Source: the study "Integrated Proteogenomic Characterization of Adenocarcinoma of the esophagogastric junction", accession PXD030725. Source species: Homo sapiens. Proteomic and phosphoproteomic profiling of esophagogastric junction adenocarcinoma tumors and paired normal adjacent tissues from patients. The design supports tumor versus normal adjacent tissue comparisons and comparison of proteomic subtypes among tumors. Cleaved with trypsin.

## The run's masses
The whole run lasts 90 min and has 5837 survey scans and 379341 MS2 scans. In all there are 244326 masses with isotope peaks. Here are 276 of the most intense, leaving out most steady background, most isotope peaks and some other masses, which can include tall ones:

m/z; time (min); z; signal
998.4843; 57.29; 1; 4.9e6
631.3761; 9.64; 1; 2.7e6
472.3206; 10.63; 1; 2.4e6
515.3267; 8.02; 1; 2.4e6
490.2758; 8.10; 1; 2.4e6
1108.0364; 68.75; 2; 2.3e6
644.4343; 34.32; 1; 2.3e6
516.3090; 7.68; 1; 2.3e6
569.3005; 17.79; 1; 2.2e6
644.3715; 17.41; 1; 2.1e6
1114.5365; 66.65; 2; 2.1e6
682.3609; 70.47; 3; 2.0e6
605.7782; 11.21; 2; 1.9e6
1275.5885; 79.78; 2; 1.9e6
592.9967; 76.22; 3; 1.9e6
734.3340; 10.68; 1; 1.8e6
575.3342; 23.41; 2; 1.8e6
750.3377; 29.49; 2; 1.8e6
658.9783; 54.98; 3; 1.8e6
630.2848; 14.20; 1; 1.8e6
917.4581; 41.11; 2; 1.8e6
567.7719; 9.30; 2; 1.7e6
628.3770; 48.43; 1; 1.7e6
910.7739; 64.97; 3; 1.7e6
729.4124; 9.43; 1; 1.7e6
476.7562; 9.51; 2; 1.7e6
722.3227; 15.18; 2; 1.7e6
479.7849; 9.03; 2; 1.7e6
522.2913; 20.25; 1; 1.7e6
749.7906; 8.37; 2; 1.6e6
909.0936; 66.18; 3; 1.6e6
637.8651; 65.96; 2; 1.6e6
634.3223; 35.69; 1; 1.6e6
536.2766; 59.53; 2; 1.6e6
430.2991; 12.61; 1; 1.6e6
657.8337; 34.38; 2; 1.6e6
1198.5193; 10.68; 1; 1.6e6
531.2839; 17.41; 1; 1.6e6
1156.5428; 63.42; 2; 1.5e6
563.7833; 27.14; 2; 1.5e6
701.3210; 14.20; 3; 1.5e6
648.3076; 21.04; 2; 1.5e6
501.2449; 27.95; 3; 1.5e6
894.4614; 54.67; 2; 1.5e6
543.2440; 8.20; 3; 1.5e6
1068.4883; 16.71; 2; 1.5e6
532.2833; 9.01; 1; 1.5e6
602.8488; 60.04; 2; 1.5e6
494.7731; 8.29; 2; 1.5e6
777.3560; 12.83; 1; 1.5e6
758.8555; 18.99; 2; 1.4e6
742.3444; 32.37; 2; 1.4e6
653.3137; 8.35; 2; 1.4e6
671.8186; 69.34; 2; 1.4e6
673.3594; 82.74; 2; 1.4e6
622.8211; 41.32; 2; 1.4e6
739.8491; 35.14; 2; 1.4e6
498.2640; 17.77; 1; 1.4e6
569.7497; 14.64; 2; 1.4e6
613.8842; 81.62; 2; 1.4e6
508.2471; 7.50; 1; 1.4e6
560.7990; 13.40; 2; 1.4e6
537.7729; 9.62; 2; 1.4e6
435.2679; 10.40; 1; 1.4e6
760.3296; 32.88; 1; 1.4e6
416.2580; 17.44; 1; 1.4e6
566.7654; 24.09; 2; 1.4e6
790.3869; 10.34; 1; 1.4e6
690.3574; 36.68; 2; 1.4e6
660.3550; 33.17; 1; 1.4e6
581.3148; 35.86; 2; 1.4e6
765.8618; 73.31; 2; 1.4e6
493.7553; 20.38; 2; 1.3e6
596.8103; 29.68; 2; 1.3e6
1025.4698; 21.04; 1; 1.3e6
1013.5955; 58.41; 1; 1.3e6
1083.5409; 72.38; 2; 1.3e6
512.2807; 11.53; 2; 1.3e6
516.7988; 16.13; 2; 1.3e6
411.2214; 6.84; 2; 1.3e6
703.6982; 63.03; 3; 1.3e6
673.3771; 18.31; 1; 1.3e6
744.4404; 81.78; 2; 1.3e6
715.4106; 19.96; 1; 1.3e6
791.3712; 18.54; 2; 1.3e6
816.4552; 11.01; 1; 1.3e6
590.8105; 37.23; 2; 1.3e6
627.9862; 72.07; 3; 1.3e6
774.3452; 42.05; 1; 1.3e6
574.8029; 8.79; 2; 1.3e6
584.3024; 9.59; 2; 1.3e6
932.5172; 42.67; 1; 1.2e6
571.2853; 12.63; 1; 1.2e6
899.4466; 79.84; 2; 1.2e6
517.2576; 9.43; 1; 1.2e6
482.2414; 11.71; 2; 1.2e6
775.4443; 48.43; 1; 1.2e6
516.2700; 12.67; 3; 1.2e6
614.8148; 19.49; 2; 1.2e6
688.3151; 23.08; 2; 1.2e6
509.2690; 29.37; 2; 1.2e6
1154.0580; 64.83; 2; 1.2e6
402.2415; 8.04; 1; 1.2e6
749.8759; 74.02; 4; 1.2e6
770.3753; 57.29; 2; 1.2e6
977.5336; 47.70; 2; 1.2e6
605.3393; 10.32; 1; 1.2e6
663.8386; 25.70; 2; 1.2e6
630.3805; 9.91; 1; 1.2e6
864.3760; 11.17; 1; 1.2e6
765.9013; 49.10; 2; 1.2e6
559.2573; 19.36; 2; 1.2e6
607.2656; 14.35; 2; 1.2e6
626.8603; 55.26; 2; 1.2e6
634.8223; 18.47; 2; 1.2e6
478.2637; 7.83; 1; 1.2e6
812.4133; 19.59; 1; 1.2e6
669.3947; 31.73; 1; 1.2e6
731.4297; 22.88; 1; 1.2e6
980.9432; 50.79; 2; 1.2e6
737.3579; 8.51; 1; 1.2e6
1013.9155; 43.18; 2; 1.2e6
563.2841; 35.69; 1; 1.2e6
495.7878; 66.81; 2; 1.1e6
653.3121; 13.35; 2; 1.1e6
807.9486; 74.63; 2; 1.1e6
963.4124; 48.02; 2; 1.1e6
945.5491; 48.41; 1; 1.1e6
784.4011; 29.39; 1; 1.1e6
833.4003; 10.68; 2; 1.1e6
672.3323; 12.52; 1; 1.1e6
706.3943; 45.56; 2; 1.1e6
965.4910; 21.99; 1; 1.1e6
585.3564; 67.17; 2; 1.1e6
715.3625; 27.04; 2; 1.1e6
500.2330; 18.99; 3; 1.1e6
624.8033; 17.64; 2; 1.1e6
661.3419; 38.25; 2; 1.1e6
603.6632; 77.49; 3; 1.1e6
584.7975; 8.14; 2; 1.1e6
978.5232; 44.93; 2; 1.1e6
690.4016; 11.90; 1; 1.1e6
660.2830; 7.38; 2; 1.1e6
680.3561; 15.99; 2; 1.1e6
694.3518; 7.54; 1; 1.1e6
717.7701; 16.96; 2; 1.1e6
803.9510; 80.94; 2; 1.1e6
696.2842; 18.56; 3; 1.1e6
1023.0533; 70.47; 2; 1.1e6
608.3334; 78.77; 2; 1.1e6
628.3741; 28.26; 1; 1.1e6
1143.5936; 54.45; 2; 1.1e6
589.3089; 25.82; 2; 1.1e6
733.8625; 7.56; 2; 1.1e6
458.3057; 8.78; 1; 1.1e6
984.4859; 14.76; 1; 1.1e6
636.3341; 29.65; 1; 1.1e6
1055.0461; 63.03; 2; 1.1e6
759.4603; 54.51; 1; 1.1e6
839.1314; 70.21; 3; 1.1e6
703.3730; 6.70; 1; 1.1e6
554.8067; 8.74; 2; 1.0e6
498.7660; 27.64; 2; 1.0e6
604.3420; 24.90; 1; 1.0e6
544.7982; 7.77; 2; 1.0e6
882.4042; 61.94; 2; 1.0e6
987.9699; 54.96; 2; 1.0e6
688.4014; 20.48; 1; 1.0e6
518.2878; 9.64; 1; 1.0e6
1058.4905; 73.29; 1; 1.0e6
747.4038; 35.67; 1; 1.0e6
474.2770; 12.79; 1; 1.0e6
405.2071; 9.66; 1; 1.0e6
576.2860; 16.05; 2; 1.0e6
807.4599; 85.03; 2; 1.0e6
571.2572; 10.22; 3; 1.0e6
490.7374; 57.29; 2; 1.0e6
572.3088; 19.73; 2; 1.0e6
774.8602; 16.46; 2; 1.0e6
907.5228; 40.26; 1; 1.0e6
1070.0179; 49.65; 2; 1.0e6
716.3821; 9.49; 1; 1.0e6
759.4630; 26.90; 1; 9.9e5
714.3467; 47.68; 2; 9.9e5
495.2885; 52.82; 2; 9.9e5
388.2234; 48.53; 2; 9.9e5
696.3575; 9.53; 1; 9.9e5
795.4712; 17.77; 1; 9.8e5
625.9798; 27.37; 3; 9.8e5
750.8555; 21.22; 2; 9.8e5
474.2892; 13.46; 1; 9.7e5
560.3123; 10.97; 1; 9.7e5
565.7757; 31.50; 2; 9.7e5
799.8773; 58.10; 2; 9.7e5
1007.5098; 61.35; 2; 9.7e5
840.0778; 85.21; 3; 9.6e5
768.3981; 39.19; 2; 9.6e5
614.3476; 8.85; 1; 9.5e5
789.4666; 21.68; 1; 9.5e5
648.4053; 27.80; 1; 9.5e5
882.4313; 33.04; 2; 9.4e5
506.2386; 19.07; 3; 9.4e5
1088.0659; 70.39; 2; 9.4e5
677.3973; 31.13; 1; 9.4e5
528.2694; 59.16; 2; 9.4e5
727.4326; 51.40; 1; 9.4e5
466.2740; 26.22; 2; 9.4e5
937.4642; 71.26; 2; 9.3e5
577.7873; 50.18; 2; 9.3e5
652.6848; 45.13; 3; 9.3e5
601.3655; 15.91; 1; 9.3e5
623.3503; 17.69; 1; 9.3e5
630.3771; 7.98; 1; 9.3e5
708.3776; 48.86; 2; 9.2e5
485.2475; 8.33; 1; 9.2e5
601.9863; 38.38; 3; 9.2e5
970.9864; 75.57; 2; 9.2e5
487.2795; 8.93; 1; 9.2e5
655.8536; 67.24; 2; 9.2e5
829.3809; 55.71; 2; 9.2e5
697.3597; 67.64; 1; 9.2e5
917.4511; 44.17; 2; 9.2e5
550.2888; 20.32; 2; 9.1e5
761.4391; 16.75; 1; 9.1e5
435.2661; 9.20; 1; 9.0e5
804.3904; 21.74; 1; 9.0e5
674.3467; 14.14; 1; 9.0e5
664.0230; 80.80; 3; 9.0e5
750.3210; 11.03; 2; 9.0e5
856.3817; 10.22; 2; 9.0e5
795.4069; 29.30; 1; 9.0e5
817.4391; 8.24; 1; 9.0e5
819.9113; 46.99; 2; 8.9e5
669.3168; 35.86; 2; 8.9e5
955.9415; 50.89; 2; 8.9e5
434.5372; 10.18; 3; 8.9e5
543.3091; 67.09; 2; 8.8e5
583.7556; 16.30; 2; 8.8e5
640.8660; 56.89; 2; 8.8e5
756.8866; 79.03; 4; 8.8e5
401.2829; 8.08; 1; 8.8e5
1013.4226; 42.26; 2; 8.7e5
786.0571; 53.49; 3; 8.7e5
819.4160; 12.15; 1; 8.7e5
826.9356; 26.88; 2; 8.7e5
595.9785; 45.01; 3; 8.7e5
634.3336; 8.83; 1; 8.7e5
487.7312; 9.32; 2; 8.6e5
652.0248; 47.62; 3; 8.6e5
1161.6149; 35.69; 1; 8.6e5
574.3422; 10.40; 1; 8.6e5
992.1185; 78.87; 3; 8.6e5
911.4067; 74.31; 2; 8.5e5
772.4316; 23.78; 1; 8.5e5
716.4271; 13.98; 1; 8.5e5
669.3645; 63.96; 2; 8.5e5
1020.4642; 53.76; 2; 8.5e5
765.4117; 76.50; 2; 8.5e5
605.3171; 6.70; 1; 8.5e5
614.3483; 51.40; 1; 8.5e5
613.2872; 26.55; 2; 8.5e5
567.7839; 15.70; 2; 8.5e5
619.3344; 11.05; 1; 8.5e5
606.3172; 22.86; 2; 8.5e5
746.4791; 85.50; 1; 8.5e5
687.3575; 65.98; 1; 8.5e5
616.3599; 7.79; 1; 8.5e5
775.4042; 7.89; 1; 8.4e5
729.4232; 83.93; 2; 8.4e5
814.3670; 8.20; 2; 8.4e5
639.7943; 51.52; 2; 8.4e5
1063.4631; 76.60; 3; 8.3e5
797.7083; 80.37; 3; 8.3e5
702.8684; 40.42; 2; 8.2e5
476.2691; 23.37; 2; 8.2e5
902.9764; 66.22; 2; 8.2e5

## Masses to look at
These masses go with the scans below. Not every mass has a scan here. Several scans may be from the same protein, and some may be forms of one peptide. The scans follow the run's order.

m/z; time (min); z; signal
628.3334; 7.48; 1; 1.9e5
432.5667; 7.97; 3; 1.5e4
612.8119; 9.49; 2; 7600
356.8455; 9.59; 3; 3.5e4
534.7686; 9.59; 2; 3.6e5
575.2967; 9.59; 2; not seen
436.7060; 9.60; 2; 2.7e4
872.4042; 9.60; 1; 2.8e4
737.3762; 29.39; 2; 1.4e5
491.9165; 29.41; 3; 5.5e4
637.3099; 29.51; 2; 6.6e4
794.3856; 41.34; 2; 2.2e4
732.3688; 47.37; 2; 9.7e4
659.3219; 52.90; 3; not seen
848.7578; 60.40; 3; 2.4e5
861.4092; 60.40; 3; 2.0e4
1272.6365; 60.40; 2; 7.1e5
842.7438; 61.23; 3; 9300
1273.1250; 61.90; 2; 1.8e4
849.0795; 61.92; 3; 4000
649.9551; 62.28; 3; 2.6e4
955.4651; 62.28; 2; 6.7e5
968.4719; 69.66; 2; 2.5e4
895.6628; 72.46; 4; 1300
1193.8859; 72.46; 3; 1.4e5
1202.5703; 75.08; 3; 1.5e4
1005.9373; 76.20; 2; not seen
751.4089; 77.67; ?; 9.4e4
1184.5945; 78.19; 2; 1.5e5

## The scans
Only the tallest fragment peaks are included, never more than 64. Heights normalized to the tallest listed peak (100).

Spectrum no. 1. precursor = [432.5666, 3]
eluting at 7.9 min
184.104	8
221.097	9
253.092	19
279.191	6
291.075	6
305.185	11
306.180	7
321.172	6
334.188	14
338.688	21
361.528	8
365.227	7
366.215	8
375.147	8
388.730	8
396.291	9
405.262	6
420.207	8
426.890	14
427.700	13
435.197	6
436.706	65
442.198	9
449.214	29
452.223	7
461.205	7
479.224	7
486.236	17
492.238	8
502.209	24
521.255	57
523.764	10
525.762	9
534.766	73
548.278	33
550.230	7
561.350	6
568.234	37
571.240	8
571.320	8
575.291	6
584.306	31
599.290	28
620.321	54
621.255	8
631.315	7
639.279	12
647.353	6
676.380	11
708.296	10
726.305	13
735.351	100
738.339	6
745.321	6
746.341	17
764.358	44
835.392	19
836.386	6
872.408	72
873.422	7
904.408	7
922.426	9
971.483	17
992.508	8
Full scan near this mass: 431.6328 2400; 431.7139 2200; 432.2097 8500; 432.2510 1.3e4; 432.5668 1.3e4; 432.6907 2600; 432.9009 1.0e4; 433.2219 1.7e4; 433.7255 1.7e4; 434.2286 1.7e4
Assignments: 334.188 is b(3)+ | 426.890 is parent-NH3+++ | 449.214 is b(4)+ | 525.762 is b(10)++ | 548.278 is b(5)+ | 575.291 is b(11)++ | 631.315 is b(6)-H2O+ | 746.341 is b(7)-H2O+ | 764.358 is b(7)+ | 835.392 is b(8)+ | 904.408 is b(9)-H2O+ | 922.426 is b(9)+
Leading candidate: PVHDVTDASKVK
Conf.: 0.99
Also possible: n/a
From: Filamin-A (FLNA, P21333)

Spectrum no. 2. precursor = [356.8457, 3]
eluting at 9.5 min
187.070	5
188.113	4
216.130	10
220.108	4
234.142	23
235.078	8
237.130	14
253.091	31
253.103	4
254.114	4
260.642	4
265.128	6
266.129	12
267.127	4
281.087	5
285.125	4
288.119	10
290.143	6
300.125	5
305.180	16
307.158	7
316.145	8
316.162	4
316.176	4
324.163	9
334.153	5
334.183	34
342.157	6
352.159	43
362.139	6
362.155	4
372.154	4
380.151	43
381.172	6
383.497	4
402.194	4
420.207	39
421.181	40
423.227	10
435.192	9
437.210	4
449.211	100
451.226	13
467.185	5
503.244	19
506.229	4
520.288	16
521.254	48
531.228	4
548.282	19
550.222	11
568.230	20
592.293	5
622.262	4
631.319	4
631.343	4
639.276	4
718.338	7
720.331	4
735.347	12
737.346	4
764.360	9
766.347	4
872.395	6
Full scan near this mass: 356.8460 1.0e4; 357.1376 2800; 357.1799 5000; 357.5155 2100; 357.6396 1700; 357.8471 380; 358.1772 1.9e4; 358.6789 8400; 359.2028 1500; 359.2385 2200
Against scan 1, this peptide measures about 227.16 Da lighter. Shared peaks include scan 1's b(3)+, b(4)+, b(5)+ and b(7)+.
Assignments: 187.070 is internal-DA | 216.130 is y(2)-H2O+ | 234.142 is y(2)+ | 253.091 is internal-HD | 288.119 is internal-TDA | 305.180 is y(3)+ | 316.162 is b(6)-H2O++ | 316.176 is b(3)-H2O+ | 334.183 is b(3)+ | 352.159 is internal-VHD | 402.194 is y(4)-H2O+ | 420.207 is y(4)+ | 449.211 is b(4)+ | 451.226 is internal-VHDV | 503.244 is y(5)-H2O+ | 520.288 is a(5)+ | 521.254 is y(5)+ | 548.282 is b(5)+ | 631.319 is b(6)-H2O+ | 735.347 is y(7)+ | 764.360 is b(7)+ | 872.395 is y(8)+
Leading candidate: PVHDVTDASK
Conf.: 0.99
Also possible: n/a
From: Filamin-A (FLNA, P21333)

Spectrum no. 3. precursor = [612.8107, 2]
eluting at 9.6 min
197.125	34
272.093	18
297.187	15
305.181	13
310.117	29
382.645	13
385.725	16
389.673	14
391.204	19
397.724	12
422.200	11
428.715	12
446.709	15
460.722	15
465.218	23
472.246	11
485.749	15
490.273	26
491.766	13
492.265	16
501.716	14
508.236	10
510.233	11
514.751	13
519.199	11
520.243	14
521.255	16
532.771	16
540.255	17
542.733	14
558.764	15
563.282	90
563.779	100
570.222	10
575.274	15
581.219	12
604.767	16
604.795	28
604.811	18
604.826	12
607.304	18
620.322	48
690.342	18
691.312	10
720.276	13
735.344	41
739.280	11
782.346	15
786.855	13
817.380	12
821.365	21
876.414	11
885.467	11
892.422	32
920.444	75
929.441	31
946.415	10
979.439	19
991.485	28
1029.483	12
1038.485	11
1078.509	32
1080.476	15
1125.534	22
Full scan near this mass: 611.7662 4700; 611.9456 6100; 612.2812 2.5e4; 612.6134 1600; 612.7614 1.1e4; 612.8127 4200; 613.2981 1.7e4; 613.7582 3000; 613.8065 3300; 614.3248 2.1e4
Compared with scan 2, the neutral mass is about 156.09 Da heavier. The peaks in common include that scan's y(3)+, y(5)+ and y(7)+. Shifted by that mass: scan 2's b(3)+ to 490.273 (b(4)+ here), b(7)+ to 920.444 (b(8)+ here).
Assignments: 197.125 is b(2)+ | 305.181 is y(3)+ | 391.204 is internal-PVH(cam) | 460.722 is b(8)++ | 465.218 is y(8)++ | 490.273 is b(4)+ | 514.751 is y(9)++ | 521.255 is y(5)+ | 563.282 is y(10)++ | 563.779 is y(10)++ 13C | 620.322 is y(6)+ | 735.344 is y(7)+ | 920.444 is b(8)+ | 929.441 is y(8)+ | 991.485 is b(9)+ | 1078.509 is b(10)+ | 1125.534 is y(10)+
Leading candidate: VPVH(cam)DVTDASK
Conf.: 0.90
Also possible: n/a
From: Filamin-A (FLNA, P21333)

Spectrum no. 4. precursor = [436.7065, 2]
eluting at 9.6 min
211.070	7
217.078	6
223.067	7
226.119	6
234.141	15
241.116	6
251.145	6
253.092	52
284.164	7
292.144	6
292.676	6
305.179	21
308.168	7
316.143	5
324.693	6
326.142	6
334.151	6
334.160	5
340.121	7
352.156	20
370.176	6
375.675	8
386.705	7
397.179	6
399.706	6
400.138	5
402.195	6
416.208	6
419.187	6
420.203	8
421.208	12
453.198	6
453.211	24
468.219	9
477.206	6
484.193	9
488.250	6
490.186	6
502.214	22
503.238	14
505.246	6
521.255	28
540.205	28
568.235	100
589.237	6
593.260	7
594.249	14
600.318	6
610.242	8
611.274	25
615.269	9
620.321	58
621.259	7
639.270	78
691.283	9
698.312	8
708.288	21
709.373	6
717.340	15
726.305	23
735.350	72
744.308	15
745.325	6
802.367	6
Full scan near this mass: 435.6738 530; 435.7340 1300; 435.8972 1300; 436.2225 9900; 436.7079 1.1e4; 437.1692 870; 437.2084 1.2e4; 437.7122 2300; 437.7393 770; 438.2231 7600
Compared with scan 2, the neutral mass is about 196.12 Da lighter. The two peak together, so the shorter may have broken off the longer in the ion source. The peaks in common include scan 2's y(2)+, y(3)+, y(4)+, y(5)+ and y(7)+. Moved by the same mass: scan 2's b(4)+ to 253.092 (b(2)+ here), b(5)+ to 352.156 (b(3)+ here), b(7)+ to 568.235 (b(5)+ here).
Assignments: 234.141 is y(2)+ | 253.092 is b(2)+ | 305.179 is y(3)+ | 334.151 is b(3)-H2O+ | 352.156 is b(3)+ | 402.195 is y(4)-H2O+ | 420.203 is y(4)+ | 453.211 is b(4)+ | 503.238 is y(5)-H2O+ | 521.255 is y(5)+ | 568.235 is b(5)+ | 611.274 is a(6)+ | 620.321 is y(6)+ | 621.259 is b(6)-H2O+ | 639.270 is b(6)+ | 698.312 is a(7)+ | 708.288 is b(7)-H2O+ | 717.340 is y(7)-H2O+ | 726.305 is b(7)+ | 735.350 is y(7)+
Leading candidate: HDVTDASK
Conf.: 0.99
Also possible: n/a
From: Filamin-A (FLNA, P21333)

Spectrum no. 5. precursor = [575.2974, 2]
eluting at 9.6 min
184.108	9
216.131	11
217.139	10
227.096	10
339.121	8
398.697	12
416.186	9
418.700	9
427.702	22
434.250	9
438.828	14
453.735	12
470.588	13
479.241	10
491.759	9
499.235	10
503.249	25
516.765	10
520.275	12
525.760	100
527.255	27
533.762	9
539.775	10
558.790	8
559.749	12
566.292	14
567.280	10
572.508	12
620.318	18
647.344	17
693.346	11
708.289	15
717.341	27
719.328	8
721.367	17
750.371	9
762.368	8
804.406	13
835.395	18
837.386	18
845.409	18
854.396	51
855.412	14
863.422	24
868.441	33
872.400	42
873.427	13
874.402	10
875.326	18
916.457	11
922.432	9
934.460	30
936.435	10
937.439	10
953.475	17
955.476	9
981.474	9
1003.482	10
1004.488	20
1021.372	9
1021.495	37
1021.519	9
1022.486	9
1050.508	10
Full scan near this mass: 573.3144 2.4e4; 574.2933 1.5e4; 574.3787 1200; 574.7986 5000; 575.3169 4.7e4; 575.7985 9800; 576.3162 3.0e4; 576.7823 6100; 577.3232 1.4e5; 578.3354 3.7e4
Relative to scan 3, this peptide measures about 75.03 Da lighter. Shifted by that mass, divided by the ion's charge: that scan's b(10)+ to 1003.482, y(8)+ to 854.396, y(8)++ to 427.702, y(10)+ to 1050.508, y(10)++ to 525.760.
Assignments: 216.131 is y(2)+ | 418.700 is y(8)-H2O++ | 427.702 is y(8)++ | 503.249 is y(5)+ | 516.765 is y(10)-H2O++ | 525.760 is y(10)++ | 566.292 is parent-H2O++ | 647.344 is b(6)+ | 717.341 is y(7)+ | 837.386 is y(8)-NH3+ | 845.409 is b(8)-H2O+ | 854.396 is y(8)+ | 863.422 is b(8)+ | 916.457 is b(9)-H2O+ | 934.460 is b(9)+ | 936.435 is y(9)-NH3+ | 937.439 is y(9)-NH3+ 13C | 953.475 is y(9)+ | 1003.482 is b(10)+ | 1050.508 is y(10)+
Leading candidate: VPVHDVTDAS(-h2o)K
Conf.: 0.80
Also possible: n/a
From: Filamin-A (FLNA, P21333), if the peptide is right

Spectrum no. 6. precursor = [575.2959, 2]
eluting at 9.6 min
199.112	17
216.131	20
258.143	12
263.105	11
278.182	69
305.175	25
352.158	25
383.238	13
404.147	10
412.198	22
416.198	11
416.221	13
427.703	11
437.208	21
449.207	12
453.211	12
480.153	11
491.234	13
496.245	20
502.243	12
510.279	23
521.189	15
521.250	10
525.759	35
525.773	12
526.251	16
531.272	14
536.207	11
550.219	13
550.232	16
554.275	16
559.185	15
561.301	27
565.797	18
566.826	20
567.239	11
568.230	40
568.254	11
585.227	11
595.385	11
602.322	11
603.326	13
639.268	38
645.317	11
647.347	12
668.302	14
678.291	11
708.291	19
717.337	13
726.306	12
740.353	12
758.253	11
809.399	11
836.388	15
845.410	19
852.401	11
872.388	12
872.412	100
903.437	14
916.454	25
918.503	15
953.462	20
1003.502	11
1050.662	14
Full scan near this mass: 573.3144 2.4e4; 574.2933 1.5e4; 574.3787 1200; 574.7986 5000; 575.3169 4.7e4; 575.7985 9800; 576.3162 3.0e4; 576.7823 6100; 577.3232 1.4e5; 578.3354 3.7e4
Assignments: 216.131 is y(2)-H2O+ | 278.182 is b(3)-H2O+ | 305.175 is y(3)+ | 352.158 is internal-VHD | 427.703 is y(8)++ | 502.243 is b(10)++ | 525.759 is y(10)++ | 647.347 is b(6)+ | 717.337 is y(7)+ | 836.388 is y(8)-H2O+ | 845.410 is b(8)+ | 916.454 is b(9)+ | 953.462 is y(9)+
Leading candidate: VPVHDVT(-h2o)DASK
Conf.: 0.45
Also possible: VPVHDVTD(-h2o)ASK (0.35); VPVHD(-h2o)VTDASK (0.05)
The site of the modification is ambiguous.
From: Filamin-A (FLNA, P21333)

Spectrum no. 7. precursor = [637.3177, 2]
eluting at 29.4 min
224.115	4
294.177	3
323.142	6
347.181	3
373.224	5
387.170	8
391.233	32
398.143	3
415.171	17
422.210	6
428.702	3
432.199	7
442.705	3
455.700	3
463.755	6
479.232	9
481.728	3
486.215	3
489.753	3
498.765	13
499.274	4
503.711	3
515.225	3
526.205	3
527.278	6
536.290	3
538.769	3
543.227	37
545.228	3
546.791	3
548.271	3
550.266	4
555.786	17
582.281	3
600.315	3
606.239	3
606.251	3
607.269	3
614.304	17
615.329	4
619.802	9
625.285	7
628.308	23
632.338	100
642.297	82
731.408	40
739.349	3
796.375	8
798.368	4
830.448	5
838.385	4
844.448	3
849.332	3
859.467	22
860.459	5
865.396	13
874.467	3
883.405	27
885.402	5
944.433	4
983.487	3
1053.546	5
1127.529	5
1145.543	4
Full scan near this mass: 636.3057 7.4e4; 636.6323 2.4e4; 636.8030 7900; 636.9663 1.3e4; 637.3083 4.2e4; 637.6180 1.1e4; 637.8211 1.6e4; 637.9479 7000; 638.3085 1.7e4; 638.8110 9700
Assignments: 294.177 is y(2)+ | 373.224 is y(3)-H2O+ | 391.233 is y(3)+ | 415.171 is b(4)+ | 481.728 is b(10)-H2O++ | 489.753 is y(9)-H2O++ | 498.765 is y(9)++ | 526.205 is b(5)-NH3+ | 527.278 is y(10)++ | 543.227 is b(5)+ | 555.786 is y(11)++ | 614.304 is a(6)+ | 628.308 is parent-H2O++ | 632.338 is y(6)+ | 642.297 is b(6)+ | 731.408 is y(7)+ | 739.349 is b(7)+ | 796.375 is b(8)+ | 859.467 is y(8)+ | 865.396 is b(9)-H2O+ | 883.405 is b(9)+ | 1053.546 is y(10)+ | 1127.529 is b(11)+
Leading candidate: YGGHQVPGSPFK
Conf.: 0.99
Also possible: n/a
From: Filamin-A (FLNA, P21333)

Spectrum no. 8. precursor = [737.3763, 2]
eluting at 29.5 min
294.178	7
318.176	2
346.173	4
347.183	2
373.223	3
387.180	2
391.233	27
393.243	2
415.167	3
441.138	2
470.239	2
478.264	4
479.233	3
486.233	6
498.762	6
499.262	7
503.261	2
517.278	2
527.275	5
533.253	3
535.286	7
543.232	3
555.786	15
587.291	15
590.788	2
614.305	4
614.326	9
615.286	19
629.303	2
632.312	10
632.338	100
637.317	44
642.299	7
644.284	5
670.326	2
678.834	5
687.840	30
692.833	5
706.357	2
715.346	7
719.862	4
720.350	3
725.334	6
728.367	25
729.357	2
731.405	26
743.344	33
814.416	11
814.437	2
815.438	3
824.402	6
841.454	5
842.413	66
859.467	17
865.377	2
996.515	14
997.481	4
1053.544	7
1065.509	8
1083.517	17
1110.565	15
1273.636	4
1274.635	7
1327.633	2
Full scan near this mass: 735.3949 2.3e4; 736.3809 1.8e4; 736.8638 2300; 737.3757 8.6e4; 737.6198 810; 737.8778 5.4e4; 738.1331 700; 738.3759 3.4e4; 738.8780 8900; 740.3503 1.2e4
Compared with scan 7, the neutral mass is about 200.12 Da heavier. Recurring here: scan 7's y(3)+, y(6)+, y(7)+, y(8)+, y(9)++, y(10)+, y(10)++ and y(11)++. Shifted by that mass: that scan's b(4)+ to 615.286 (b(6)+ here), b(5)+ to 743.344 (b(7)+ here), b(6)+ to 842.413 (b(8)+ here), b(9)+ to 1083.517 (b(11)+ here), b(11)+ to 1327.633 (b(13)+ here).
Assignments: 294.178 is y(2)+ | 346.173 is b(3)-H2O+ | 373.223 is y(3)-H2O+ | 391.233 is y(3)+ | 470.239 is b(9)++ | 478.264 is y(4)+ | 486.233 is internal-PGSPF | 498.762 is y(9)++ | 499.262 is y(9)++ 13C | 517.278 is y(5)-H2O+ | 527.275 is y(10)++ | 533.253 is b(11)-H2O++ | 535.286 is y(5)+ | 555.786 is y(11)++ | 587.291 is a(6)+ | 590.788 is b(12)++ | 614.326 is y(6)-H2O+ | 615.286 is b(6)+ | 632.338 is y(6)+ | 637.317 is y(12)++ | 678.834 is y(13)-H2O++ | 687.840 is y(13)++ | 715.346 is a(7)+ | 725.334 is b(7)-H2O+ | 728.367 is parent-H2O++ | 731.405 is y(7)+ | 743.344 is b(7)+ | 814.416 is a(8)+ | 824.402 is b(8)-H2O+ | 841.454 is y(8)-H2O+ | 842.413 is b(8)+ | 859.467 is y(8)+ | 996.515 is y(9)+ | 1053.544 is y(10)+ | 1065.509 is b(11)-H2O+ | 1083.517 is b(11)+ | 1110.565 is y(11)+ | 1273.636 is y(12)+ | 1274.635 is y(12)+ 13C | 1327.633 is b(13)+
Leading candidate: VTYGGHQVPGSPFK
Conf.: 0.99
Also possible: n/a
From: Filamin-A (FLNA, P21333)

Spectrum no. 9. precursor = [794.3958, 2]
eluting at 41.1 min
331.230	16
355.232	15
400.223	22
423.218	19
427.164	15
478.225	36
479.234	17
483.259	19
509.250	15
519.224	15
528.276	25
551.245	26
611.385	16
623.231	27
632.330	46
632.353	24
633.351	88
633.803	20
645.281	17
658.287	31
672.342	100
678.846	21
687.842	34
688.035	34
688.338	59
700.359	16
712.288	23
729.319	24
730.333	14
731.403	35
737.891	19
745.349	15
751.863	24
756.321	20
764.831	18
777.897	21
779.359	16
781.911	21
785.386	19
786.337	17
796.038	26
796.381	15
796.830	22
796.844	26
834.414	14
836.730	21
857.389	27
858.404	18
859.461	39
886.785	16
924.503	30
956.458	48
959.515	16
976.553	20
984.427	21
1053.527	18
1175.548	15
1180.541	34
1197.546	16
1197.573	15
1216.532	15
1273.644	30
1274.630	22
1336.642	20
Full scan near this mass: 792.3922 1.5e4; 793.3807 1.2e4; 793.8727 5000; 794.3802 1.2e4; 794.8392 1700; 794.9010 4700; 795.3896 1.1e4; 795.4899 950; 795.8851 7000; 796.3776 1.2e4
Relative to scan 8, this peptide measures about 114.04 Da heavier. Shared peaks include scan 8's y(6)+, y(7)+, y(8)+, y(12)+ and y(13)++. Moved by the same mass: scan 8's b(6)+ to 729.319 (b(7)+ here), b(7)+ to 857.389 (b(8)+ here), b(8)+ to 956.458 (b(9)+ here), b(11)+ to 1197.573 (b(12)+ here).
Assignments: 478.225 is b(4)+ | 632.330 is y(6)+ | 678.846 is y(13)-H2O++ | 687.842 is y(13)++ | 729.319 is b(7)+ | 731.403 is y(7)+ | 785.386 is parent-H2O++ | 857.389 is b(8)+ | 859.461 is y(8)+ | 956.458 is b(9)+ | 1053.527 is b(10)+ | 1180.541 is b(12)-NH3+ | 1197.573 is b(12)+ | 1273.644 is y(12)+
Leading candidate: NVTYGGHQVPGSPFK
Conf.: 0.99
Also possible: n/a
From: Filamin-A (FLNA, P21333)

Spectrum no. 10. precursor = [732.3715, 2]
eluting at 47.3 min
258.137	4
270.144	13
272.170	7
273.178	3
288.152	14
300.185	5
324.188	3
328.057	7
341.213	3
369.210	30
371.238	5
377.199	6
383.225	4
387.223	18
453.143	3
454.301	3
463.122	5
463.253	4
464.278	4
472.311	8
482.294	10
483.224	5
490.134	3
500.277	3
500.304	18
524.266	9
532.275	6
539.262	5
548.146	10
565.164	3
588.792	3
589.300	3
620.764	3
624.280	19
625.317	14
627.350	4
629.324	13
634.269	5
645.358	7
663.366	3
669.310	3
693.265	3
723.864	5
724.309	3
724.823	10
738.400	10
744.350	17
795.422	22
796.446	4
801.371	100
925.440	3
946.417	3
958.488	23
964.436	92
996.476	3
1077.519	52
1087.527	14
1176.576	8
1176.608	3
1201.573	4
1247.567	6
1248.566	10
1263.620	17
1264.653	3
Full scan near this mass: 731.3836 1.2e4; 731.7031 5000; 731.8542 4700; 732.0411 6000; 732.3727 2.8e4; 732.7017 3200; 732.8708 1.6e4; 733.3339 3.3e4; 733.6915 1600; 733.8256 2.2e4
Assignments: 270.144 is b(3)-H2O+ | 272.170 is y(2)+ | 288.152 is b(3)+ | 369.210 is b(4)-H2O+ | 371.238 is y(3)+ | 387.223 is b(4)+ | 463.253 is internal-SVLY | 472.311 is a(5)+ | 482.294 is b(5)-H2O+ | 500.277 is y(4)+ | 500.304 is b(5)+ | 539.262 is y(9)++ | 588.792 is y(10)++ | 629.324 is y(5)+ | 645.358 is b(6)-H2O+ | 663.366 is b(6)+ | 723.864 is parent-NH3++ | 744.350 is y(6)+ | 801.371 is y(7)+ | 946.417 is y(8)-H2O+ | 964.436 is y(8)+ | 1077.519 is y(9)+ | 1176.576 is y(10)+ | 1263.620 is y(11)+
Leading candidate: SISVLYGDEEVPR
Conf.: 0.99
Also possible: n/a
From: Filamin-A (FLNA, P21333)

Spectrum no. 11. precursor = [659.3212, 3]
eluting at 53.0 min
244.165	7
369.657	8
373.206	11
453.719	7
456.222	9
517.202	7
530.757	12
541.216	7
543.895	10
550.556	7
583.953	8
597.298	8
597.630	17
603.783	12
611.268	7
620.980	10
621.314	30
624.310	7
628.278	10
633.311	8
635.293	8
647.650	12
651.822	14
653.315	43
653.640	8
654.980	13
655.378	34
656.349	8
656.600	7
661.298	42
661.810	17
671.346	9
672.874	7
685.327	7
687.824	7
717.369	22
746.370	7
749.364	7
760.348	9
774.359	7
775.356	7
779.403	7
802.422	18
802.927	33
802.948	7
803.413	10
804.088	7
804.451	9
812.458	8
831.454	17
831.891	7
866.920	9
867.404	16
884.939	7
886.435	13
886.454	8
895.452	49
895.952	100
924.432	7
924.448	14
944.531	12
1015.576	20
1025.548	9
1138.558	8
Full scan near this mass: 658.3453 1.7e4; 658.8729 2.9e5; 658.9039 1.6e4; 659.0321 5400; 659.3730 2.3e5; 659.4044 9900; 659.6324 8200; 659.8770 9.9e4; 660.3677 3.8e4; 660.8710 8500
Assignments: 244.165 is y(2)+ | 620.980 is y(18)+++ | 651.822 is y(12)-H2O++ | 655.378 is y(6)+ | 717.369 is y(13)++ | 802.422 is y(15)++ | 802.927 is y(15)++ 13C | 886.454 is y(17)-H2O++ | 895.452 is y(17)++ | 895.952 is y(17)++ 13C
Leading candidate: DAGEGLLAVQITDPEGKPK and a calcium ion in place of two protons (+37.947 Da), position not fixed by the fragments
Conf.: 0.40
Also possible: n/a
From: Filamin-A (FLNA, P21333), if the peptide is right

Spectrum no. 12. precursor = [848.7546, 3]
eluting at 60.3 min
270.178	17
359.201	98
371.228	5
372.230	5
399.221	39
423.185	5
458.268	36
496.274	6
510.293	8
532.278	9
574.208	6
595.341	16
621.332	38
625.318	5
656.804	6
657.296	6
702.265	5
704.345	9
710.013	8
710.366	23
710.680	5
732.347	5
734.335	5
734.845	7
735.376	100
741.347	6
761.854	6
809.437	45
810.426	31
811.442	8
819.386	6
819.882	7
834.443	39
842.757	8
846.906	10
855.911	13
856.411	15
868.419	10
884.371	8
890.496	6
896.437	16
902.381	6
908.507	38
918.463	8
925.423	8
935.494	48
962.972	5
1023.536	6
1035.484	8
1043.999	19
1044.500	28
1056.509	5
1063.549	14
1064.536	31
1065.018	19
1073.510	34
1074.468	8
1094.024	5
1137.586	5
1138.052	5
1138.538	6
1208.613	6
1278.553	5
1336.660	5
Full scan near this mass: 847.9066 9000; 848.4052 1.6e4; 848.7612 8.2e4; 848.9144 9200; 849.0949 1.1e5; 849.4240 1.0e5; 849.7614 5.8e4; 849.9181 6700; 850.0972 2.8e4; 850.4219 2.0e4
Assignments: 270.178 is b(3)+ | 359.201 is y(3)+ | 371.228 is a(4)+ | 399.221 is b(4)+ | 458.268 is y(4)+ | 496.274 is b(5)+ | 510.293 is internal-PVDVV | 532.278 is y(9)++ | 595.341 is b(6)+ | 621.332 is y(5)+ | 625.318 is internal-PVDVVD | 704.345 is y(13)++ | 710.366 is b(7)+ | 735.376 is y(6)+ | 809.437 is b(8)+ | 834.443 is y(7)+ | 842.757 is parent-H2O+++ | 868.419 is y(16)++ | 890.496 is b(9)-H2O+ | 908.507 is b(9)+ | 918.463 is y(8)-NH3+ | 935.494 is y(8)+ | 1023.536 is b(10)+ | 1063.549 is y(9)+ | 1065.018 is y(20)-NH3++ | 1073.510 is y(20)++ | 1137.586 is b(11)+ | 1138.052 is y(21)++ | 1208.613 is b(12)+ | 1336.660 is y(12)+
Leading candidate: GLVEPVDVVDNADGTQTVNYVPSR
Conf.: 0.99
Also possible: n/a
From: Filamin-A (FLNA, P21333)

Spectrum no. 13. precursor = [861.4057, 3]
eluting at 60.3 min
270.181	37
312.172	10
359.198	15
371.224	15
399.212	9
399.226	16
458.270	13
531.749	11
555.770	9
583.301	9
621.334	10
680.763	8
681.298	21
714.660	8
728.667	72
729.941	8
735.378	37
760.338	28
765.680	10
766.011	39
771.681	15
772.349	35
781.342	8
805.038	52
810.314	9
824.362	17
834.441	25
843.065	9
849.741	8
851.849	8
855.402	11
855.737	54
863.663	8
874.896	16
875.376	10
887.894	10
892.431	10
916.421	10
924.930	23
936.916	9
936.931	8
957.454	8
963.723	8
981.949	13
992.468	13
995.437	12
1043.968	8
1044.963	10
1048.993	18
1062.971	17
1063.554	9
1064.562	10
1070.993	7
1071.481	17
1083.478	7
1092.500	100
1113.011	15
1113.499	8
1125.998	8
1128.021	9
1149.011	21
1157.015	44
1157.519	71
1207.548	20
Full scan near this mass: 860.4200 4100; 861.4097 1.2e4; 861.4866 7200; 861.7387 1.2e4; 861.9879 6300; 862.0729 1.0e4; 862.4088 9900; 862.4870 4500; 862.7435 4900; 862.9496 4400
Assignments: 270.181 is b(3)+ | 359.198 is y(3)+ | 399.226 is b(4)+ | 458.270 is y(4)+ | 621.334 is y(5)+ | 735.378 is y(6)+ | 771.681 is y(21)+++ | 834.441 is y(7)+ | 855.402 is parent-H2O+++ | 855.737 is parent-NH3+++ | 936.931 is y(17)++ | 1043.968 is y(19)++ | 1063.554 is y(9)+ | 1064.562 is y(9)+ 13C | 1083.478 is y(20)-H2O++ | 1092.500 is y(20)++ | 1157.015 is y(21)++ | 1157.519 is y(21)++ 13C
Leading candidate: GLVEPVDVVDNADGTQTVNYVPSR with a calcium ion in place of two protons (+37.947 Da) (unlocalised)
Conf.: 0.40
Also possible: n/a
From: Filamin-A (FLNA, P21333), if the peptide is right

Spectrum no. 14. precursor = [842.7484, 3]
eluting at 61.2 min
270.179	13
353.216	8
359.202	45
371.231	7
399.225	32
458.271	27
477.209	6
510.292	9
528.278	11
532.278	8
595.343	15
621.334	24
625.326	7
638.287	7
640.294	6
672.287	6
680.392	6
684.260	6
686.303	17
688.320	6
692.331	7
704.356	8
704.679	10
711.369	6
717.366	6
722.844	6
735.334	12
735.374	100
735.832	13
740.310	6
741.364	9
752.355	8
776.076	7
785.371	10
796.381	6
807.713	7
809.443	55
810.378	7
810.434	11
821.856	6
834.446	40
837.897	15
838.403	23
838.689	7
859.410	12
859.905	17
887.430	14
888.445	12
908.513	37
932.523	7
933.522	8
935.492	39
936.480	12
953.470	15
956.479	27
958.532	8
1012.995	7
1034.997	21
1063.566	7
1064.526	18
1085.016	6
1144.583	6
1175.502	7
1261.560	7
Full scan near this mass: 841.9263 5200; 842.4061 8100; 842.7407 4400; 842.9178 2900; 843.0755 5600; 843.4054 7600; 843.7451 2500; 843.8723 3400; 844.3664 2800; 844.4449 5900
Assignments: 270.179 is b(3)+ | 359.202 is y(3)+ | 371.231 is a(4)+ | 399.225 is b(4)+ | 458.271 is y(4)+ | 510.292 is internal-PVDVV | 532.278 is y(9)++ | 595.343 is b(6)+ | 621.334 is y(5)+ | 717.366 is y(6)-H2O+ | 735.374 is y(6)+ | 752.355 is y(14)++ | 809.443 is b(8)+ | 834.446 is y(7)+ | 859.410 is y(16)++ | 859.905 is y(16)++ 13C | 908.513 is b(9)+ | 935.492 is y(8)+ | 1063.566 is y(9)+ | 1064.526 is y(20)++
Leading candidate: GLVEPVDVVDNADGT(-h2o)QTVNYVPSR
Conf.: 0.30
Also possible: GLVEPVDVVDNAD(-h2o)GTQTVNYVPSR (0.30); GLVEPVDVVD(-h2o)NADGTQTVNYVPSR (0.25)
The site of the modification is ambiguous.
From: Filamin-A (FLNA, P21333)

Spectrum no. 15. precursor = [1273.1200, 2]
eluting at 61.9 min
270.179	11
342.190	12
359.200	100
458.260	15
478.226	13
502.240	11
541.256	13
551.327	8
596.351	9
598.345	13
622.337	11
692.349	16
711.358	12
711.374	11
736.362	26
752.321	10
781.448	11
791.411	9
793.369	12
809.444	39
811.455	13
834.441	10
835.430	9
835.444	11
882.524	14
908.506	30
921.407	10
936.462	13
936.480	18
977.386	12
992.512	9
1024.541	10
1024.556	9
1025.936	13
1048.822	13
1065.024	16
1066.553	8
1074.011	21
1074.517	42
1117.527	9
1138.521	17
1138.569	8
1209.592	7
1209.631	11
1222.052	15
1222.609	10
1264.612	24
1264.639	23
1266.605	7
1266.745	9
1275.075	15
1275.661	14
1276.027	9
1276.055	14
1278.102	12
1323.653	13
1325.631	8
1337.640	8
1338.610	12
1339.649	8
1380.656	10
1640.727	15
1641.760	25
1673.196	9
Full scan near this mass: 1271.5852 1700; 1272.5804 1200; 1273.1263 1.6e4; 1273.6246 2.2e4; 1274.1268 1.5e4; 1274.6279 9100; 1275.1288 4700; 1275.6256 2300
Compared with scan 12, this peptide measures about 0.98 Da heavier. Recurring here: scan 12's b(3)+, b(8)+, b(9)+ and y(3)+. Moved by the same mass, divided by the ion's charge: that scan's y(6)+ to 736.362, y(7)+ to 835.430, y(8)+ to 936.480, y(12)+ to 1337.640, y(20)++ to 1074.011.
Assignments: 270.179 is b(3)+ | 359.200 is y(3)+ | 692.349 is b(7)-H2O+ | 736.362 is y(6)+ | 781.448 is a(8)+ | 809.444 is b(8)+ | 835.430 is y(7)+ | 908.506 is b(9)+ | 936.480 is y(8)+ | 1065.024 is y(20)-H2O++ | 1074.011 is y(20)++ | 1074.517 is y(20)++ 13C | 1138.521 is y(21)++ | 1222.609 is y(11)+ | 1264.612 is parent-NH3++ | 1323.653 is b(13)+ | 1337.640 is y(12)+ | 1380.656 is b(14)+
Leading candidate: GLVEPVDVVDNADGTQTVN(deam)YVPSR
Conf.: 0.85
Also possible: n/a
From: Filamin-A (FLNA, P21333)

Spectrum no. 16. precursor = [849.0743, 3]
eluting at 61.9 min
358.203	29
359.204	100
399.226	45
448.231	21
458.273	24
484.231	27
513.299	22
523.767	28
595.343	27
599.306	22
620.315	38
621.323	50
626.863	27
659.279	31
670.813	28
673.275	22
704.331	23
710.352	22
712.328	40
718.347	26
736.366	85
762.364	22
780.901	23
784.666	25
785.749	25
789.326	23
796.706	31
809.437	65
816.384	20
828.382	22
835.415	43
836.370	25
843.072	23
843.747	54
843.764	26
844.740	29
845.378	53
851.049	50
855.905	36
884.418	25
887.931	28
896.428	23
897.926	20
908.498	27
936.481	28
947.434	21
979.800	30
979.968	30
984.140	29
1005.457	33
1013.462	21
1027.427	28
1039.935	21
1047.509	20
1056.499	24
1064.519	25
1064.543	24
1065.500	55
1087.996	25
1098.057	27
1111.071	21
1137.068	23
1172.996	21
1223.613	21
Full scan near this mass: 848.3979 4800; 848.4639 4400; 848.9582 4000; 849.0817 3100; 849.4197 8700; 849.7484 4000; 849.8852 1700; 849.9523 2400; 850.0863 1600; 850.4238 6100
The same neutral mass as scan 15, in a different charge state and at about the same time. Recurring here: that scan's b(8)+, b(9)+, y(3)+, y(6)+, y(7)+ and y(8)+.
Assignments: 359.204 is y(3)+ | 399.226 is b(4)+ | 458.273 is y(4)+ | 523.767 is y(9)-H2O++ | 595.343 is b(6)+ | 718.347 is y(6)-H2O+ | 736.366 is y(6)+ | 809.437 is b(8)+ | 835.415 is y(7)+ | 843.072 is parent-H2O+++ | 908.498 is b(9)+ | 936.481 is y(8)+ | 1047.509 is y(9)-NH3+ | 1064.543 is y(9)+ | 1065.500 is y(20)-NH3++
Leading candidate: GLVEPVDVVDNADGTQTVN(deam)YVPSR
Conf.: 0.90
Also possible: n/a
From: Filamin-A (FLNA, P21333)

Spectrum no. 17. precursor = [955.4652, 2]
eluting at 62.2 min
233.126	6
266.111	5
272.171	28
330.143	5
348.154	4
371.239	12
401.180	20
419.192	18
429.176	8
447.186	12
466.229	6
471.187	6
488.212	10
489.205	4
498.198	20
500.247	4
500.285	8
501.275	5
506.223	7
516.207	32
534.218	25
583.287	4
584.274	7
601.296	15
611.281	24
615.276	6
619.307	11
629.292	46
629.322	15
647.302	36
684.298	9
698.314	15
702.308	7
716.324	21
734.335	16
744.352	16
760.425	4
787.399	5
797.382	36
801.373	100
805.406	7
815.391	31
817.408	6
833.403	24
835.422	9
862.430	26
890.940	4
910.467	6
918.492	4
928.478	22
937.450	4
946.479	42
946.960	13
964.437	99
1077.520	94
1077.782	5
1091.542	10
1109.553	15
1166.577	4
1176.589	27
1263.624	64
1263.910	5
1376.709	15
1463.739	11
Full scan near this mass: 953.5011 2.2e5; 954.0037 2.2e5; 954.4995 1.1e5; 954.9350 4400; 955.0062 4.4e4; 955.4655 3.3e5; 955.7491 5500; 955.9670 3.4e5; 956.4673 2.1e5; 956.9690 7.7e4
Relative to scan 10, this peptide measures about 446.19 Da heavier. Shared peaks include scan 10's y(4)+, y(5)+, y(6)+, y(7)+, y(8)+, y(9)+, y(10)+ and y(11)+. Shifted by that mass: that scan's b(3)+ to 734.335 (b(7)+ here), b(4)+ to 833.403 (b(8)+ here), b(5)+ to 946.479 (b(9)+ here), b(6)+ to 1109.553 (b(10)+ here).
Assignments: 266.111 is b(3)-H2O+ | 272.171 is y(2)+ | 330.143 is internal-PYS-H2O | 348.154 is internal-PYS | 371.239 is y(3)+ | 419.192 is a(4)+ | 429.176 is b(4)-H2O+ | 447.186 is b(4)+ | 500.285 is y(4)+ | 506.223 is a(5)+ | 516.207 is b(5)-H2O+ | 534.218 is b(5)+ | 619.307 is a(6)+ | 629.292 is b(6)-H2O+ | 629.322 is y(5)+ | 647.302 is b(6)+ | 716.324 is b(7)-H2O+ | 734.335 is b(7)+ | 744.352 is y(6)+ | 801.373 is y(7)+ | 805.406 is a(8)+ | 815.391 is b(8)-H2O+ | 833.403 is b(8)+ | 862.430 is y(15)++ | 890.940 is y(16)++ | 918.492 is a(9)+ | 928.478 is b(9)-H2O+ | 946.479 is b(9)+ | 964.437 is y(8)+ | 1077.520 is y(9)+ | 1091.542 is b(10)-H2O+ | 1109.553 is b(10)+ | 1166.577 is b(11)+ | 1176.589 is y(10)+ | 1263.624 is y(11)+ | 1376.709 is y(12)+ | 1463.739 is y(13)+
Leading candidate: EGPYSISVLYGDEEVPR
Conf.: 0.99
Also possible: n/a
From: Filamin-A (FLNA, P21333)

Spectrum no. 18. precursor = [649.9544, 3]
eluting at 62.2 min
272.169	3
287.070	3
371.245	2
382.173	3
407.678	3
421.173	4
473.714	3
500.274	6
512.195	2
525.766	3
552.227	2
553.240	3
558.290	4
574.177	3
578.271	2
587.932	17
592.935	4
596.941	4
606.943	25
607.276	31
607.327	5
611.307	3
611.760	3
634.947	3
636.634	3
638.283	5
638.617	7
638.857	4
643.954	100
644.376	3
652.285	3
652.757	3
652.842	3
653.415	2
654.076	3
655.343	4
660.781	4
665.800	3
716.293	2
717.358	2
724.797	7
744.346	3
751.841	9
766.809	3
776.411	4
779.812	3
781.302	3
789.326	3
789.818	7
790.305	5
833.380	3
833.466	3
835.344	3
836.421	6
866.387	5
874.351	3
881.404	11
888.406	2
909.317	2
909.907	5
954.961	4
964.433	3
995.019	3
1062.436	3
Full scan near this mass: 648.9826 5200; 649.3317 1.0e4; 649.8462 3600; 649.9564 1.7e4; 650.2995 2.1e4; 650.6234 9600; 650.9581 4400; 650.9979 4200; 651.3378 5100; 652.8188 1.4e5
Assignments: none made
Leading candidate: not identified

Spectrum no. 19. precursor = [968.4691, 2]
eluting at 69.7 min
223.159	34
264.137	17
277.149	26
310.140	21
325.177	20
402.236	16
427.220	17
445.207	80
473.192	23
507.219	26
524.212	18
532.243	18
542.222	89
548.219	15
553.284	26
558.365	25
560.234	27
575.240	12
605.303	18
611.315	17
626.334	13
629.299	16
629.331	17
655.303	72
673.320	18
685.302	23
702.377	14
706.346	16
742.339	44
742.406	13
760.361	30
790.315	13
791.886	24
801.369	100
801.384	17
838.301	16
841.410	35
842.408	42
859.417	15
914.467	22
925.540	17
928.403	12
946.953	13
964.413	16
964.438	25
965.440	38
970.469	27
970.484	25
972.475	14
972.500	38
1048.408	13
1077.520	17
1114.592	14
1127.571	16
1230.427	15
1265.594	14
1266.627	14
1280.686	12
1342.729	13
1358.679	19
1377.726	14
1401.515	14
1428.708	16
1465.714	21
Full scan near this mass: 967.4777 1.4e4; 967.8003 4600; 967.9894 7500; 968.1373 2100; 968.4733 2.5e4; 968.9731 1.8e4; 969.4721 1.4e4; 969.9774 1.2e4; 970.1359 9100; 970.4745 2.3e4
Against scan 17, the neutral mass is about 26.01 Da heavier. Shared peaks include that scan's y(5)+, y(7)+, y(8)+ and y(9)+. Moved by the same mass: that scan's b(5)+ to 560.234, b(6)+ to 673.320, b(8)+ to 859.417, b(9)+ to 972.500.
Assignments: 310.140 is b(3)+ | 532.243 is a(5)+ | 542.222 is b(5)-H2O+ | 560.234 is b(5)+ | 611.315 is y(5)-H2O+ | 629.331 is y(5)+ | 655.303 is b(6)-H2O+ | 673.320 is b(6)+ | 742.339 is b(7)-H2O+ | 760.361 is b(7)+ | 801.369 is y(7)+ | 841.410 is b(8)-H2O+ | 859.417 is b(8)+ | 964.438 is y(8)+ | 972.500 is b(9)+ | 1077.520 is y(9)+ | 1358.679 is y(12)-H2O+
Leading candidate: (+26)-EGPYSISVLYGDEEVPR
Conf.: 0.90
Also possible: n/a
From: Filamin-A (FLNA, P21333)

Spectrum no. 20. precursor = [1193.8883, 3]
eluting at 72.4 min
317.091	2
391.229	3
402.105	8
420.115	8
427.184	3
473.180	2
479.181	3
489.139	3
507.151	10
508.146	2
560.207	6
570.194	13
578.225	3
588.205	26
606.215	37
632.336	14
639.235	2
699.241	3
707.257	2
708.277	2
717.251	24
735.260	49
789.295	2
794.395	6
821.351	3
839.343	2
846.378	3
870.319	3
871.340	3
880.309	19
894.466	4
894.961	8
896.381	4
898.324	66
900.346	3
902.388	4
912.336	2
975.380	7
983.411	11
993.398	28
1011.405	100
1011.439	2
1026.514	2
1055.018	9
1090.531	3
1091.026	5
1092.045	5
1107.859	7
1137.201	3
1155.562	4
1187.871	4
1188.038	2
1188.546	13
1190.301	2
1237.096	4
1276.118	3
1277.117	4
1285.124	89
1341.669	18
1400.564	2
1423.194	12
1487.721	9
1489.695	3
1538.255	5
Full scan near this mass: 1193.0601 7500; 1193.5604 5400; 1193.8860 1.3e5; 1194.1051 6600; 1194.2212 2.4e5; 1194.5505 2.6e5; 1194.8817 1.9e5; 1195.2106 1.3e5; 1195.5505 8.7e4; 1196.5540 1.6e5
Assignments: 391.229 is y(3)+ | 402.105 is b(4)-H2O+ | 420.115 is b(4)+ | 489.139 is b(5)-H2O+ | 507.151 is b(5)+ | 578.225 is a(6)+ | 588.205 is b(6)-H2O+ | 606.215 is b(6)+ | 632.336 is y(6)+ | 717.251 is b(7)-H2O+ | 735.260 is b(7)+ | 794.395 is y(15)++ | 880.309 is b(8)-H2O+ | 894.466 is y(17)++ | 894.961 is y(17)++ 13C | 898.324 is b(8)+ | 983.411 is a(9)+ | 993.398 is b(9)-H2O+ | 1011.405 is b(9)+ | 1026.514 is y(19)++ | 1055.018 is y(20)++ | 1090.531 is y(21)++ | 1091.026 is y(21)++ 13C | 1187.871 is parent-H2O+++ | 1276.118 is y(24)-H2O++ | 1285.124 is y(24)++ | 1341.669 is y(25)++ | 1400.564 is b(12)+ | 1423.194 is y(26)++ | 1487.721 is y(27)++
Leading candidate: DGSC(cam)SVEYIPYEAGTYSLNVTYGGHQVPGSPFK
Conf.: 0.90
Also possible: n/a
From: Filamin-A (FLNA, P21333)

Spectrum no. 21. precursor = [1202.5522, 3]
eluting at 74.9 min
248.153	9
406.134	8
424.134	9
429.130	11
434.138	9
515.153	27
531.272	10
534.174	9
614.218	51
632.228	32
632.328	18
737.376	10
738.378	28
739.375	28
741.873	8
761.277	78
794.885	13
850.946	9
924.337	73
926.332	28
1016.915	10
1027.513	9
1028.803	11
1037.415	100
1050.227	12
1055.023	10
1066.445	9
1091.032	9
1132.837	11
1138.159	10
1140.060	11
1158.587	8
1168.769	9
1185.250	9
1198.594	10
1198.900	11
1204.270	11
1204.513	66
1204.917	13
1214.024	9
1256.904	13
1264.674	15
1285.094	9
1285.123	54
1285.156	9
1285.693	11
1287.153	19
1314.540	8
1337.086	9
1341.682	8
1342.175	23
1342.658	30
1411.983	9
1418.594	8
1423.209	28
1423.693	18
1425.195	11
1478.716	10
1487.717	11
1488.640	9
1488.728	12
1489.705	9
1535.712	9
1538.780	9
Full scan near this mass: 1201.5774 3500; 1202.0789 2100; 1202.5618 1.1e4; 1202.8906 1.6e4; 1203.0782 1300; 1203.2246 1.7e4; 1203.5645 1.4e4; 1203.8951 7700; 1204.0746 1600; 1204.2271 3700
Assignments: 515.153 is b(5)-H2O+ | 614.218 is b(6)-H2O+ | 632.228 is b(6)+ | 632.328 is y(6)+ | 737.376 is y(14)++ | 761.277 is b(7)+ | 850.946 is y(16)++ | 924.337 is b(8)+ | 1037.415 is b(9)+ | 1055.023 is y(20)++ | 1285.123 is y(24)++ | 1341.682 is y(25)++ | 1342.175 is y(25)++ 13C | 1423.209 is y(26)++ | 1478.716 is y(27)-H2O++ | 1487.717 is y(27)++
Leading candidate: (+26)-DGSC(cam)SVEYIPYEAGTYSLNVTYGGHQVPGSPFK
Conf.: 0.35
Also possible: n/a
From: Filamin-A (FLNA, P21333), if the peptide is right

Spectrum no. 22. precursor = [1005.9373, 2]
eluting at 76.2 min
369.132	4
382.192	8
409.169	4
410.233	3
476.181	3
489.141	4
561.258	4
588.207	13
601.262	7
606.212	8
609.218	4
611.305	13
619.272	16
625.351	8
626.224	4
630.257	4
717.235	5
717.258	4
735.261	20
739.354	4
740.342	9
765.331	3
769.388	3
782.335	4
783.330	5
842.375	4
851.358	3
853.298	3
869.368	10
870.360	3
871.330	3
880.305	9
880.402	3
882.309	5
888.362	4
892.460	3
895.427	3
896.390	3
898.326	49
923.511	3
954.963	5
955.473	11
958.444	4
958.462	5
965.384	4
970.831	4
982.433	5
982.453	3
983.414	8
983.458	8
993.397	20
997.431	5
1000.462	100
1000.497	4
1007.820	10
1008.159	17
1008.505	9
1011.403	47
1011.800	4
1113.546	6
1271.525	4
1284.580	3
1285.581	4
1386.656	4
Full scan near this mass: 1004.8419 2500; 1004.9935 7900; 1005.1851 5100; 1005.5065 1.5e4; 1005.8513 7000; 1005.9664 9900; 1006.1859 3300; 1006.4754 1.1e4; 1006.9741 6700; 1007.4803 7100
Relative to scan 20, the neutral mass is about 1568.78 Da lighter. Recurring here: that scan's b(6)+, b(7)+, b(8)+ and b(9)+.
Assignments: 382.192 is y(3)+ | 409.169 is internal-GTYS | 476.181 is internal-C(cam)SVE | 489.141 is b(5)-H2O+ | 588.207 is b(6)-H2O+ | 606.212 is b(6)+ | 611.305 is y(6)+ | 619.272 is internal-PYEAGT | 717.258 is b(7)-H2O+ | 735.261 is b(7)+ | 740.342 is y(7)+ | 880.305 is b(8)-H2O+ | 898.326 is b(8)+ | 982.453 is y(9)-H2O+ | 983.414 is a(9)+ | 993.397 is b(9)-H2O+ | 997.431 is parent-NH3++ | 1000.462 is y(9)+ | 1011.403 is b(9)+ | 1113.546 is y(10)+ | 1271.525 is b(11)+
Leading candidate: DGSC(cam)SVEYIPYEAGTYSL
Conf.: 0.90
Also possible: n/a
From: Filamin-A (FLNA, P21333)

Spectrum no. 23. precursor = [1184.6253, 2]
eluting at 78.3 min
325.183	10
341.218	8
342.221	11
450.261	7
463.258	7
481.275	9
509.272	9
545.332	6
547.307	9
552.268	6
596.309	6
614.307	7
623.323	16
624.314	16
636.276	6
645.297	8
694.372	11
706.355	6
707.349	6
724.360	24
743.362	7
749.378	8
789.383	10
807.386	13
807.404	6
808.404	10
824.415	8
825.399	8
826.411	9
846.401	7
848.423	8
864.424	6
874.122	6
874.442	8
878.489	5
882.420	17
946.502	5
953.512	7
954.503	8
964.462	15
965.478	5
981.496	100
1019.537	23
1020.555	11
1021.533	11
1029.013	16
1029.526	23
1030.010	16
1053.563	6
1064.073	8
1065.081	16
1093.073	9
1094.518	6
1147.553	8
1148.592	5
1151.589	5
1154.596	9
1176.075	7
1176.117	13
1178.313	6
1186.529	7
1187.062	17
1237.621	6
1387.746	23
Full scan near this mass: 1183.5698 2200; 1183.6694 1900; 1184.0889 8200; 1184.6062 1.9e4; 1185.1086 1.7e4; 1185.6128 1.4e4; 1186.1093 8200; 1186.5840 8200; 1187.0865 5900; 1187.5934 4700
Assignments: 481.275 is a(6)+ | 509.272 is b(6)+ | 547.307 is y(5)+ | 623.323 is b(7)+ | 694.372 is y(6)+ | 706.355 is b(8)-H2O+ | 724.360 is b(8)+ | 807.404 is b(9)-H2O+ | 825.399 is b(9)+ | 864.424 is b(10)-H2O+ | 882.420 is b(10)+ | 964.462 is b(11)-NH3+ | 981.496 is b(11)+ | 1019.537 is y(9)+ | 1064.073 is y(21)++ | 1176.117 is parent-NH3++ | 1387.746 is y(13)+
Leading candidate: (+26)-ASGPGLNTTGVPASLPVEFTIDAK
Conf.: 0.40
Also possible: n/a
From: Filamin-A (FLNA, P21333), if the peptide is right

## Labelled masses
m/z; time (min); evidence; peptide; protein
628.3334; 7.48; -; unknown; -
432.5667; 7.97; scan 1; PVHDVTDASKVK; FLNA
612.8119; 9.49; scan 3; VPVH(cam)DVTDASK; FLNA
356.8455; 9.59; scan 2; PVHDVTDASK; FLNA
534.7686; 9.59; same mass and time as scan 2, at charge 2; PVHDVTDASK; FLNA
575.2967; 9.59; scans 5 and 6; VPVHDVTDAS(-h2o)K (uncertain); FLNA, if the peptide is right
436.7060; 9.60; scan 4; HDVTDASK; FLNA
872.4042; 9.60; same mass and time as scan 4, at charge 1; HDVTDASK; FLNA
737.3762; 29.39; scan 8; VTYGGHQVPGSPFK; FLNA
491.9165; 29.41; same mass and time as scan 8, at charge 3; VTYGGHQVPGSPFK; FLNA
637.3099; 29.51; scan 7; YGGHQVPGSPFK; FLNA
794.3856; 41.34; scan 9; NVTYGGHQVPGSPFK; FLNA
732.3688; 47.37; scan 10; SISVLYGDEEVPR; FLNA
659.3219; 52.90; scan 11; DAGEGLLAVQITDPEGKPK plus a calcium ion in place of two protons (+37.947 Da), site not determined (only a guess); FLNA, if the peptide is right
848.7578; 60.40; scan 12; GLVEPVDVVDNADGTQTVNYVPSR; FLNA
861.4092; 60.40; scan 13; GLVEPVDVVDNADGTQTVNYVPSR plus a calcium ion in place of two protons (+37.947 Da), site not determined (only a guess); FLNA, if the peptide is right
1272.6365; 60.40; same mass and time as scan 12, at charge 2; GLVEPVDVVDNADGTQTVNYVPSR; FLNA
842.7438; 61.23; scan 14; GLVEPVDVVDNADGT(-h2o)QTVNYVPSR (site uncertain); FLNA
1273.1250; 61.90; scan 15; GLVEPVDVVDNADGTQTVN(deam)YVPSR; FLNA
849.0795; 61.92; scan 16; GLVEPVDVVDNADGTQTVN(deam)YVPSR; FLNA
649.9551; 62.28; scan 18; unknown; -
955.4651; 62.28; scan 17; EGPYSISVLYGDEEVPR; FLNA
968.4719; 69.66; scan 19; (+26)-EGPYSISVLYGDEEVPR; FLNA
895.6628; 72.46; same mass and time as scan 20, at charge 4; DGSC(cam)SVEYIPYEAGTYSLNVTYGGHQVPGSPFK; FLNA
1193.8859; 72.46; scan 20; DGSC(cam)SVEYIPYEAGTYSLNVTYGGHQVPGSPFK; FLNA
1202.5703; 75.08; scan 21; (+26)-DGSC(cam)SVEYIPYEAGTYSLNVTYGGHQVPGSPFK (only a guess); FLNA, if the peptide is right
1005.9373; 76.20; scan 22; DGSC(cam)SVEYIPYEAGTYSL; FLNA
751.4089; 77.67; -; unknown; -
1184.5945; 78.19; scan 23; (+26)-ASGPGLNTTGVPASLPVEFTIDAK (only a guess); FLNA, if the peptide is right

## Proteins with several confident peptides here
- Scans 1, 2, 3, 4, 6, 7, 8, 9, 10, 12, 14, 15, 16, 17, 19, 20 and 22: 12 peptides of Filamin-A (FLNA, P21333). These scans cover residues 1407-1452 and 1492-1532 of its 2647 residues. Scans 5, 11, 13, 21 and 23 may belong here too.